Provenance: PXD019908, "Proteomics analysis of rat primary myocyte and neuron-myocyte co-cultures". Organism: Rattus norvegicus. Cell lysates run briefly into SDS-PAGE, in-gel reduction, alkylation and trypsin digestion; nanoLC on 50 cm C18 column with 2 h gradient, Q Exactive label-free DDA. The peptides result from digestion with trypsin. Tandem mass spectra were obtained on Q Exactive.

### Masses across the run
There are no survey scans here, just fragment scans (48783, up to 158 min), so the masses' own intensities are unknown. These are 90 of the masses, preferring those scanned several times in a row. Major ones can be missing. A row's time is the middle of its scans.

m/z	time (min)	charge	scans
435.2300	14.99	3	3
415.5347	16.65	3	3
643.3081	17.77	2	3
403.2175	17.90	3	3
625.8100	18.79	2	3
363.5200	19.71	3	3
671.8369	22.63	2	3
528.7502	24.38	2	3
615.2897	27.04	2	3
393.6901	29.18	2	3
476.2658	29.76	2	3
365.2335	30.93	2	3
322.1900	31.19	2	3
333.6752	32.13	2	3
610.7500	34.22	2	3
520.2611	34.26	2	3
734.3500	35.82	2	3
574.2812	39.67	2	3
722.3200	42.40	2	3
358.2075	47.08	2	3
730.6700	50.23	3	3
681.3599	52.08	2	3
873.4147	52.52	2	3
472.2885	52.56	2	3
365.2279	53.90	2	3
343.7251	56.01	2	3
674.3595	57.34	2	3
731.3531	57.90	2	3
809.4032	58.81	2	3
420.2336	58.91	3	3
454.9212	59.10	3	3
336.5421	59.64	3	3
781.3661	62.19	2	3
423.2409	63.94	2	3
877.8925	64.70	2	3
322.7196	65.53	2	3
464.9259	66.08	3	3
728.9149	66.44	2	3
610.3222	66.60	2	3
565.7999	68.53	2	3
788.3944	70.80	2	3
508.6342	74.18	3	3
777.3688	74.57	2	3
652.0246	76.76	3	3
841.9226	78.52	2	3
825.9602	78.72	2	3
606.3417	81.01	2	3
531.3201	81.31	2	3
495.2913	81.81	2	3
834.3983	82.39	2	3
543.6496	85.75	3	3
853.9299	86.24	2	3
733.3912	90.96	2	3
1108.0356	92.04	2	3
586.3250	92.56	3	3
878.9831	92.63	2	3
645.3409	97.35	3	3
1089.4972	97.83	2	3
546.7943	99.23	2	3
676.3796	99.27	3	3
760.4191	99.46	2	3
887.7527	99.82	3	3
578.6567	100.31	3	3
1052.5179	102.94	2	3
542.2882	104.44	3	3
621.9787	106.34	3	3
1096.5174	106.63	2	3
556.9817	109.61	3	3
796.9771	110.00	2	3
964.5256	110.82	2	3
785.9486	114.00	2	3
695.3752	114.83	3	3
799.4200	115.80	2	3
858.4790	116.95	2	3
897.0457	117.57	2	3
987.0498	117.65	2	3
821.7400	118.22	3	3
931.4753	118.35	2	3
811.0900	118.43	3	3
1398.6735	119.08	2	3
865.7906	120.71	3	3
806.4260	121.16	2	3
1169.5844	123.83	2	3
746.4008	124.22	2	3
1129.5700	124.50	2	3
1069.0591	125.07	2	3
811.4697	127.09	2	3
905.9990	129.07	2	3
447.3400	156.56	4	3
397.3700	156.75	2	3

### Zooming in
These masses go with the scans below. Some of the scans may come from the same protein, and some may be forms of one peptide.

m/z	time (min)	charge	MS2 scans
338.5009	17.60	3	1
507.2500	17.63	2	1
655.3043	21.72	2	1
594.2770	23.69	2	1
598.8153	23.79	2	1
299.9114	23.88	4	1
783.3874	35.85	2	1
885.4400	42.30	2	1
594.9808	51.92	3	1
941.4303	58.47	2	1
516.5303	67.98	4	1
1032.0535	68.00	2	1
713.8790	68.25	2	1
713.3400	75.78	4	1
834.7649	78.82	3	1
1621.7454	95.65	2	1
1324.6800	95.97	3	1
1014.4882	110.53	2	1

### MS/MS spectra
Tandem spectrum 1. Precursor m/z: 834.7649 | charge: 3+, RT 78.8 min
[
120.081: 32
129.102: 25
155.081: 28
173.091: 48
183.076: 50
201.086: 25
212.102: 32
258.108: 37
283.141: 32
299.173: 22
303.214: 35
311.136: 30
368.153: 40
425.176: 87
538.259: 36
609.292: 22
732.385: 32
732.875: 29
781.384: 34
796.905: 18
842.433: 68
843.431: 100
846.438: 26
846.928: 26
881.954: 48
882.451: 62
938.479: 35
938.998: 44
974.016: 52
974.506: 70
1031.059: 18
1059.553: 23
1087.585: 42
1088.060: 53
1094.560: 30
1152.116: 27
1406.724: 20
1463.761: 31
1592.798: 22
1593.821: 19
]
Annotation:
303.21	y2
781.38	y6
1094.56	y9
1406.72	y12
1463.76	y13
732.39	y13++
1592.80	y14
796.91	y14++
846.44	y15++
881.95	y16++
938.48	y17++
974.02	y18++
1087.59	y21++
201.09	b2
258.11	b3
129.10	y1-H2O
183.08	b2-H2O
311.14	b4-H2O
368.15	b5-H2O
425.18	b6-H2O
538.26	b7-H2O
609.29	b8-H2O
173.09	a2
155.08	int(GP)
299.17	int(AGGL)
120.08	immonium F
882.45	y16++ iso1
Likeliest peptide: EAGAGGLAIAVEGPSKAEISFEDRK
Estimated confidence: high, 99%
Protein: Filamin A (Flna, A0A8I5ZV49)

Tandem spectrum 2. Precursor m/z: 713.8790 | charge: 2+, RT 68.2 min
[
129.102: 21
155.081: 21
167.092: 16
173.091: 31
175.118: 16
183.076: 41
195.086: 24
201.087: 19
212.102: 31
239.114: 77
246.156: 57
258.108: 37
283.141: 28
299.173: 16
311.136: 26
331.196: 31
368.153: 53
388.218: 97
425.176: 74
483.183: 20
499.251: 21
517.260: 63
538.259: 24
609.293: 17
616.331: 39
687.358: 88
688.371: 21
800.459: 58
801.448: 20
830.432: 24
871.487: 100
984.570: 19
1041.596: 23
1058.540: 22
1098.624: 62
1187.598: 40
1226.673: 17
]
Relative to scan 1, this peptide measures about 1075.53 Da lighter. Shared peaks include scan 1's b2 and b3. Moved by the same mass: that scan's y12 to 331.20 (y3 here), y14 to 517.26 (y5 here).
Annotation:
331.20	y3
388.22	y4
517.26	y5
616.33	y6
871.49	y9
984.57	y10
1041.60	y11
1226.67	y14
201.09	b2
258.11	b3
129.10	y1-H2O
499.25	y5-H2O
183.08	b2-H2O
311.14	b4-H2O
368.15	b5-H2O
425.18	b6-H2O
538.26	b7-H2O
609.29	b8-H2O
173.09	a2
155.08	int(GP)
299.17	int(AGGL)
Likeliest peptide: EAGAGGLAIAVEGPSK
Estimated confidence: high, 99%
Protein: Filamin A (Flna, A0A8I5ZV49)

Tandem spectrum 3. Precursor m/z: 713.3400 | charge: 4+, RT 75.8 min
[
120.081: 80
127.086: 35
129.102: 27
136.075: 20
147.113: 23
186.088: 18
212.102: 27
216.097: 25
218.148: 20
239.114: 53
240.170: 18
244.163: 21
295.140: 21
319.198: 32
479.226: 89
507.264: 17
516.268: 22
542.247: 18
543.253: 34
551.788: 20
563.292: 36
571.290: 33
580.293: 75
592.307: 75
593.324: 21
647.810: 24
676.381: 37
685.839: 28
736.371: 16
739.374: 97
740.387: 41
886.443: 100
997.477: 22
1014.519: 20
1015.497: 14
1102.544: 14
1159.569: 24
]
Annotation: no ion series assigned
Likeliest peptide: unassigned

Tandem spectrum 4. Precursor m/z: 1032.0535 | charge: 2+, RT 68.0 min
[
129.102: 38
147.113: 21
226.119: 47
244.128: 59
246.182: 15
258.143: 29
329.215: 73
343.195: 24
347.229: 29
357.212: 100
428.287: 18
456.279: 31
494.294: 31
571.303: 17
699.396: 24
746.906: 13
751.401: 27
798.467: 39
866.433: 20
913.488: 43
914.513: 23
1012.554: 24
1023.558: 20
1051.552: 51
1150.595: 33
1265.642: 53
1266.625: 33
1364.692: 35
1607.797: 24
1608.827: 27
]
Annotation:
147.11	y1
246.18	y2
347.23	y3
494.29	y4
751.40	y6
866.43	y7
1051.55	y9
1150.60	y10
1265.64	y11
1364.69	y12
746.91	y13++
1607.80	y14
244.13	b3
357.21	b4
456.28	b5
571.30	b6
699.40	b7
798.47	b8
913.49	b9
1012.55	b10
129.10	y1-H2O
329.22	y3-H2O
226.12	b3-H2O
428.29	a5
1023.56	precursor-NH3++
258.14	int(SGL)
343.20	int(VDK)
Likeliest peptide: VSGLVDKVDVGKDQEFTVK
Estimated confidence: high, 99%
Protein: Filamin A (Flna, A0A8I5ZV49)

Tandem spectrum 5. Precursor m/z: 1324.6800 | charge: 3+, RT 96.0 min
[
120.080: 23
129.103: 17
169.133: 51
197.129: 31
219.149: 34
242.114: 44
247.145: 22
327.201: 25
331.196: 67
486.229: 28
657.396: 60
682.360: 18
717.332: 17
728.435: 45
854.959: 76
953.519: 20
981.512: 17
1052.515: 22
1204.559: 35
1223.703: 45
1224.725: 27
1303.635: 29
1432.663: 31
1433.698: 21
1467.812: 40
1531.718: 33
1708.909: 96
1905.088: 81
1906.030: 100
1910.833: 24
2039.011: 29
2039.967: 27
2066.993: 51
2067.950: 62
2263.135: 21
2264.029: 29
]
Annotation:
331.20	y3
657.40	y6
728.44	y7
1223.70	y12
1467.81	y14
1708.91	y17
854.96	y17++
247.15	b2
1204.56	b10
1303.64	b11
1432.66	b12
1531.72	b13
2066.99	b18
2263.14	b20
129.10	y1-H2O
219.15	a2
169.13	int(VP-CO)
197.13	int(VP)
242.11	int(PGS)
327.20	int(PTK)
120.08	immonium F
Likeliest peptide: FVPREEGPYEVEVTYDGVPVPGSPFPVEAVAPTKPSK selected as M+1
Estimated confidence: fairly high, 90%
Protein: Filamin A (Flna, A0A8I5ZV49)

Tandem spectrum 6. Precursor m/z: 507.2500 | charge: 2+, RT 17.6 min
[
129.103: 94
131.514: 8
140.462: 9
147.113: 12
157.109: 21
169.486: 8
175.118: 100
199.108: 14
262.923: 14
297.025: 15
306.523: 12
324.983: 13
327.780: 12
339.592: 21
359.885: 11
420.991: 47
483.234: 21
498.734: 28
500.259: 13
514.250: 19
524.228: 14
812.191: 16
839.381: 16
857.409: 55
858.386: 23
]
Annotation:
175.12	y1
500.26	y4
857.41	y7
514.25	b4
839.38	b7
157.11	y1-H2O
483.23	y4-NH3
498.73	precursor-NH3++
Likeliest peptide: RPMEHTSR
Estimated confidence: fairly high, 90%
Protein: Xin actin-binding repeat-containing protein 2 (Xirp2, Q71LX6)

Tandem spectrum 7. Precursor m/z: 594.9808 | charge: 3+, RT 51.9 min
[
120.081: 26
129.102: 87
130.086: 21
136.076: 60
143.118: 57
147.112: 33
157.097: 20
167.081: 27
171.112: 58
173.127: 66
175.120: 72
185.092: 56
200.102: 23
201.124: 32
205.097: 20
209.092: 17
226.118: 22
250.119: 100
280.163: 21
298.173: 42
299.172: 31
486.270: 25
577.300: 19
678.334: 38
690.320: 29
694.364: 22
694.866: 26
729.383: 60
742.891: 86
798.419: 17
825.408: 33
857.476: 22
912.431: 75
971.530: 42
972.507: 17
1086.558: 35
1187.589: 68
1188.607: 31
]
Annotation:
175.12	y1
729.38	y7
857.48	y8
971.53	y9
486.27	y9++
1086.56	y10
1187.59	y11
694.36	y13++
742.89	y14++
171.11	b2
299.17	b3
143.12	a2
694.87	y13++ iso1
Likeliest peptide: VAQPSITDNKD(-h2o)GTVTVR
Estimated confidence: medium, 75%
Not ruled out: VAQPSITDNKDGTVT(-h2o)VR [very low, 5%]; VAQPSITDNKDGT(-h2o)VTVR [very low, 5%]
Protein: Filamin A (Flna, A0A8I5ZV49)

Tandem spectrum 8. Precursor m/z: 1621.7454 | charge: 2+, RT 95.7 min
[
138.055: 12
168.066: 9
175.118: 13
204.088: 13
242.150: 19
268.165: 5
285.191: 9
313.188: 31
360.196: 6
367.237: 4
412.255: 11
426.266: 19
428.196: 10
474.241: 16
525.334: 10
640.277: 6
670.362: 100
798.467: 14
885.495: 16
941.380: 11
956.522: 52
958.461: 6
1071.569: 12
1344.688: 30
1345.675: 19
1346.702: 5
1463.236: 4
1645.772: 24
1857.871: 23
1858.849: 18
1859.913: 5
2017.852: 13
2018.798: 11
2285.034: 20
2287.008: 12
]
Annotation:
175.12	y1
360.20	y3
474.24	y4
670.36	y6
798.47	y7
885.50	y8
956.52	y9
1071.57	y10
1344.69	y12
1645.77	y14
1857.87	y16
2017.85	y17
2285.03	y20
242.15	b3
313.19	b4
426.27	b5
525.33	b6
958.46	b10
2287.01	b21
285.19	a4
268.17	int(PGL)
412.26	int(SKPV)
428.20	int(PGLC(cam))
640.28	int(PGLC(cam)PD)
Likeliest peptide: ALGALVDSC(cam)APGLC(cam)PDWDSWDASKPVNNAR
Estimated confidence: high, 99%
Protein: Filamin A (Flna, A0A8I5ZV49)

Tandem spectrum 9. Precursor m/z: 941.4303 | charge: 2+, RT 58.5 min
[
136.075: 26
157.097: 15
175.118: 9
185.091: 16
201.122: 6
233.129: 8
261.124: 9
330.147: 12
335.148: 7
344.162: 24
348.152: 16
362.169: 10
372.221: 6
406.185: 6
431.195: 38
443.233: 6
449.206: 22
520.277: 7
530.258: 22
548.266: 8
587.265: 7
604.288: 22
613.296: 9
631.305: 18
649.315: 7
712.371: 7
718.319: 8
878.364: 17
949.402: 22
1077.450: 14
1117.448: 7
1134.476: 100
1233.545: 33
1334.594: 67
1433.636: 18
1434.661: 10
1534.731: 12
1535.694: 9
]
Annotation:
175.12	y1
335.15	y2
406.19	y3
604.29	y5
718.32	y6
878.36	y7
949.40	y8
1077.45	y9
1134.48	y10
1233.55	y11
1334.59	y12
1433.64	y13
1534.73	y14
185.09	b2
348.15	b3
449.21	b4
548.27	b5
649.32	b6
587.27	y5-NH3
1117.45	y10-NH3
330.15	b3-H2O
431.20	b4-H2O
530.26	b5-H2O
631.31	b6-H2O
157.10	a2
520.28	a5
201.12	int(TV)
233.13	int(PY-CO)
261.12	int(PY)
362.17	int(PYT)
136.08	immonium Y
Likeliest peptide: SPYTVTVGQAC(cam)NPTAC(cam)R
Estimated confidence: high, 99%
Protein: Filamin A (Flna, A0A8I5ZV49)

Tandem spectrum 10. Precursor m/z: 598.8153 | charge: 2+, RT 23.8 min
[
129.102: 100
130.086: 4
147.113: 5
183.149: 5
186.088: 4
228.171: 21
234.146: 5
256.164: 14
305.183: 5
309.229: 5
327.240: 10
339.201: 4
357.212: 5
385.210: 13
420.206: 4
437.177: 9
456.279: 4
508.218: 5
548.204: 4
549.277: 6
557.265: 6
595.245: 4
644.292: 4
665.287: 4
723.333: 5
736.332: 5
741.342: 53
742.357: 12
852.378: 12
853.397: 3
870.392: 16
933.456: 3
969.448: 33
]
Annotation:
147.11	y1
234.15	y2
305.18	y3
420.21	y4
557.27	y5
644.29	y6
741.34	y7
870.39	y8
969.45	y9
549.28	y10++
228.17	b2
327.24	b3
456.28	b4
129.10	y1-H2O
130.09	y1-NH3
723.33	y7-H2O
852.38	y8-H2O
309.23	b3-H2O
339.20	int(KVE-H2O)
357.21	int(KVE)
437.18	int(PSHD)
595.25	int(PSHDAS)
Likeliest peptide: VKVEPSHDASK
Estimated confidence: high, 99%
Protein: Filamin A (Flna, A0A8I5ZV49)

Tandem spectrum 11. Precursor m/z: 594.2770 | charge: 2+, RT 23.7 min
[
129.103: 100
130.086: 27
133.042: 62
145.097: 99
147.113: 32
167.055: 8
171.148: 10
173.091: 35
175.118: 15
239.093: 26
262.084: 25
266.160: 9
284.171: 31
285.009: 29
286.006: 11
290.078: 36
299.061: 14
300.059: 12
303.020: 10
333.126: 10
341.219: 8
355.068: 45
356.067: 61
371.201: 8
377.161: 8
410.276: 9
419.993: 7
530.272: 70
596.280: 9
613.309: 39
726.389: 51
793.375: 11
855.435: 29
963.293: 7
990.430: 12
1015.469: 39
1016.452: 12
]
Annotation:
147.11	y1
284.17	y2
371.20	y3
613.31	y5
726.39	y6
855.44	y7
1015.47	y8
173.09	b2
333.13	b3
129.10	y1-H2O
130.09	y1-NH3
266.16	y2-H2O
596.28	y5-NH3
145.10	a2
133.04	immonium C(cam)
Likeliest peptide: TAC(cam)EINQSHK
Estimated confidence: high, 99%
Protein: Xin actin-binding repeat-containing protein 2 (Xirp2, Q71LX6)

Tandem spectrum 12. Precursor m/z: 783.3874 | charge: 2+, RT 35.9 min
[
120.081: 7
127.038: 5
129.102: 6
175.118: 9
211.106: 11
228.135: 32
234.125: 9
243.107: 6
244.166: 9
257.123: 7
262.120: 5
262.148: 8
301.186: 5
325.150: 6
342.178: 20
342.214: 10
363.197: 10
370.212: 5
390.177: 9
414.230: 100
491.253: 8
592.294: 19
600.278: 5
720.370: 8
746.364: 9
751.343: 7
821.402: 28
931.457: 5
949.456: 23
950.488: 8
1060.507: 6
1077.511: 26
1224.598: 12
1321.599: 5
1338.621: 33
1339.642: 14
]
Annotation:
175.12	y1
262.15	y2
363.20	y3
491.25	y4
592.29	y5
720.37	y6
821.40	y7
949.46	y8
1077.51	y9
1224.60	y10
1338.62	y11
228.14	b2
342.18	b3
931.46	y8-H2O
1060.51	y9-NH3
1321.60	y11-NH3
211.11	b2-NH3
325.15	b3-NH3
600.28	b5-NH3
243.11	int(QN)
257.12	int(QQ)
120.08	immonium F
Likeliest peptide: VQNFQQTQTQTSR
Estimated confidence: high, 99%
Protein: Xin actin-binding repeat-containing protein 2 (Xirp2, Q71LX6)

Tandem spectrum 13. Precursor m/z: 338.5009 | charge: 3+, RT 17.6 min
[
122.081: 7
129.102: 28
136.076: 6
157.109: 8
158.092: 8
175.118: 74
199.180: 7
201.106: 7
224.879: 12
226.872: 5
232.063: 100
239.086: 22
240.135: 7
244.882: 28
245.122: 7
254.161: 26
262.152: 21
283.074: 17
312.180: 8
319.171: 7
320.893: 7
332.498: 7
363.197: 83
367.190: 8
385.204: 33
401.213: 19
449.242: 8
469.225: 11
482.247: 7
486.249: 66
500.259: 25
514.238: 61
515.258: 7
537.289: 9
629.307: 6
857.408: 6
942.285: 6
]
Same neutral mass as scan 6, at another charge and at about the same time. Shared peaks include scan 6's b4, y1, y4 and y7.
Annotation:
175.12	y1
262.15	y2
363.20	y3
500.26	y4
629.31	y5
857.41	y7
254.16	b2
385.20	b3
514.24	b4
157.11	y1-H2O
158.09	y1-NH3
245.12	y2-NH3
482.25	y4-H2O
367.19	b3-H2O
486.25	a4
332.50	precursor-H2O+++
Likeliest peptide: RPMEHTSR
Estimated confidence: high, 99%
Protein: Xin actin-binding repeat-containing protein 2 (Xirp2, Q71LX6)

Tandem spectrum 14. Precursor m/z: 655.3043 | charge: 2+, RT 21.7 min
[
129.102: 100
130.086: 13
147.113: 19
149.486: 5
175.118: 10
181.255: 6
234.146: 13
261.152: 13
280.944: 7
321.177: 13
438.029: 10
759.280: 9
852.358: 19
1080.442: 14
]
Annotation:
147.11	y1
261.15	y2
852.36	y7
1080.44	y9
129.10	y1-H2O
130.09	y1-NH3
Likeliest peptide: KTEVSTQC(cam)DNK
Estimated confidence: fairly high, 90%
Protein: Xin actin-binding repeat-containing protein 2 (Xirp2, Q71LX6)

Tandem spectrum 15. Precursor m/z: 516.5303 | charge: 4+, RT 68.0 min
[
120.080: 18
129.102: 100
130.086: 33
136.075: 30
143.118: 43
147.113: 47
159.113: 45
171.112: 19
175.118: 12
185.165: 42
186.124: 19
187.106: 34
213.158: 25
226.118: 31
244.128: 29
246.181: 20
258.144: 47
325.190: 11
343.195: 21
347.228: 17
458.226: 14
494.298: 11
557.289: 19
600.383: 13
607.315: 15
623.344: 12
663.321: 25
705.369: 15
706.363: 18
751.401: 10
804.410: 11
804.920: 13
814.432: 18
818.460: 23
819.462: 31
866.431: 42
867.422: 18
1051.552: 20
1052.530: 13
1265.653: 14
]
The same neutral mass as scan 4, in a different charge state and at about the same time. Recurring here: scan 4's y1, y2, y3, y4, y6, y7, y9 and y11.
Annotation:
147.11	y1
246.18	y2
347.23	y3
494.30	y4
623.34	y5
751.40	y6
866.43	y7
1051.55	y9
1265.65	y11
804.41	y14++
187.11	b2
244.13	b3
129.10	y1-H2O
130.09	y1-NH3
226.12	b3-H2O
159.11	a2
258.14	int(SGL)
343.20	int(VDK)
458.23	int(DKVD)
120.08	immonium F
Likeliest peptide: VSGLVDKVDVGKDQEFTVK
Estimated confidence: high, 99%
Protein: Filamin A (Flna, A0A8I5ZV49)

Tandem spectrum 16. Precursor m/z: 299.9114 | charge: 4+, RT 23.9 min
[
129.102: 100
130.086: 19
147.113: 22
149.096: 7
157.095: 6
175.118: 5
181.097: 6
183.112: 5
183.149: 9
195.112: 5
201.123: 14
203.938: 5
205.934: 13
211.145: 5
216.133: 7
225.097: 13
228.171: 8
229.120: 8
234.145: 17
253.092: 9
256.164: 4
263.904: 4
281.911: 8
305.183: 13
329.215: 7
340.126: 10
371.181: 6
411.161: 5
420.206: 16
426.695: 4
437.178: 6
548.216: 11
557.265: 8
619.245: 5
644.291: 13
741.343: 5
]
Same neutral mass as scan 10, in a different charge state and at about the same time. Recurring here: scan 10's b2, y1, y2, y3, y4, y5, y6 and y7.
Annotation:
147.11	y1
234.15	y2
305.18	y3
420.21	y4
557.27	y5
644.29	y6
741.34	y7
371.18	y7++
228.17	b2
129.10	y1-H2O
130.09	y1-NH3
216.13	y2-H2O
426.70	y8-H2O++
211.15	b2-NH3
340.13	int(SHD)
411.16	int(SHDA)
437.18	int(PSHD)
Likeliest peptide: VKVEPSHDASK
Estimated confidence: high, 99%
Protein: Filamin A (Flna, A0A8I5ZV49)

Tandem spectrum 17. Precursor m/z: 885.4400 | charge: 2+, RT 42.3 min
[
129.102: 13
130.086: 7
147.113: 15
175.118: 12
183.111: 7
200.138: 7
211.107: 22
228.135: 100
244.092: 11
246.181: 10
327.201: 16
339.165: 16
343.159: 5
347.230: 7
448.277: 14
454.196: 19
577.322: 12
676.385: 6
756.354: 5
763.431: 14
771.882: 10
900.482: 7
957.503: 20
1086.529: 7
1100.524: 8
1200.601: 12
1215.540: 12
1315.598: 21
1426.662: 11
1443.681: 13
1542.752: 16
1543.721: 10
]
Annotation:
147.11	y1
246.18	y2
347.23	y3
448.28	y4
577.32	y5
676.39	y6
763.43	y7
900.48	y8
957.50	y9
1086.53	y10
1200.60	y11
1315.60	y12
1443.68	y13
1542.75	y14
771.88	y14++
228.14	b2
327.20	b3
129.10	y1-H2O
130.09	y1-NH3
1426.66	y13-NH3
211.11	b2-NH3
200.14	a2
244.09	int(QD)
Likeliest peptide: VQVQDNEGHSVETTVK
Estimated confidence: fairly high, 90%
Protein: Filamin A (Flna, A0A8I5ZV49)

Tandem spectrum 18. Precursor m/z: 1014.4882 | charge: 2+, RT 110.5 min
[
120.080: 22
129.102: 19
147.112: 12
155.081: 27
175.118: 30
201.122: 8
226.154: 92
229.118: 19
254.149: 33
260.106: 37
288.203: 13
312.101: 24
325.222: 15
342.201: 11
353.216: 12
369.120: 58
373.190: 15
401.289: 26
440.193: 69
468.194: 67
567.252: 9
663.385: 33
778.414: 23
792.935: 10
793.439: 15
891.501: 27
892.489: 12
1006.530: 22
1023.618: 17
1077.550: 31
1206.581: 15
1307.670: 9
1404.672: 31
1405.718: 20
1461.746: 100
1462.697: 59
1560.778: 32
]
Annotation:
175.12	y1
288.20	y2
401.29	y3
663.39	y5
778.41	y6
891.50	y7
1006.53	y8
1077.55	y9
1206.58	y10
1307.67	y11
1461.75	y13
1560.78	y14
312.10	b3
369.12	b4
468.19	b5
567.25	b6
155.08	int(PG)
201.12	int(DI-CO)
229.12	int(DI)
254.15	int(PGV)
342.20	int(DII)
353.22	int(PGVV)
120.08	immonium F
Likeliest peptide: C(pyrocam)APGVVGPTEADIDFDIIR
Estimated confidence: medium, 70%
Protein: Filamin A (Flna, A0A8I5ZV49), if the peptide is right

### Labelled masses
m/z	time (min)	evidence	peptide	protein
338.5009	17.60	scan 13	RPMEHTSR	Xirp2
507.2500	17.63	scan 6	RPMEHTSR	Xirp2
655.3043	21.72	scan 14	KTEVSTQC(cam)DNK	Xirp2
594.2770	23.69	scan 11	TAC(cam)EINQSHK	Xirp2
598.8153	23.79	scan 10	VKVEPSHDASK	Flna
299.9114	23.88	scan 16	VKVEPSHDASK	Flna
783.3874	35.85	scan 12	VQNFQQTQTQTSR	Xirp2
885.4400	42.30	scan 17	VQVQDNEGHSVETTVK	Flna
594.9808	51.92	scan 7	VAQPSITDNKD(-h2o)GTVTVR (site uncertain)	Flna
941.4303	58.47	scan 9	SPYTVTVGQAC(cam)NPTAC(cam)R	Flna
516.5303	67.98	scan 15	VSGLVDKVDVGKDQEFTVK	Flna
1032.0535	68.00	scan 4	VSGLVDKVDVGKDQEFTVK	Flna
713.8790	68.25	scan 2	EAGAGGLAIAVEGPSK	Flna
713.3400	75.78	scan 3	unknown	-
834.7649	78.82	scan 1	EAGAGGLAIAVEGPSKAEISFEDRK	Flna
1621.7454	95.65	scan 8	ALGALVDSC(cam)APGLC(cam)PDWDSWDASKPVNNAR	Flna
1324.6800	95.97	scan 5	FVPREEGPYEVEVTYDGVPVPGSPFPVEAVAPTKPSK selected as M+1	Flna
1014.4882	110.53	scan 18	C(pyrocam)APGVVGPTEADIDFDIIR (uncertain)	Flna, if the peptide is right

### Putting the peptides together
- Scans 1, 2, 4, 5, 7, 8, 9, 10, 15, 16 and 17: 9 peptides of Filamin A (Flna, A0A8I5ZV49). These scans cover residues 197-226, 468-484, 709-724, 864-874, 976-994, 1033-1069, 1815-1831 and 2265-2289 of its 2647 residues. Scan 18 may belong here too.
- Scans 6, 11, 12, 13 and 14: 4 peptides of Xin actin-binding repeat-containing protein 2 (Xirp2, Q71LX6). These scans cover residues 2430-2439, 2511-2521, 2624-2636 and 2910-2917 of its 3302 residues.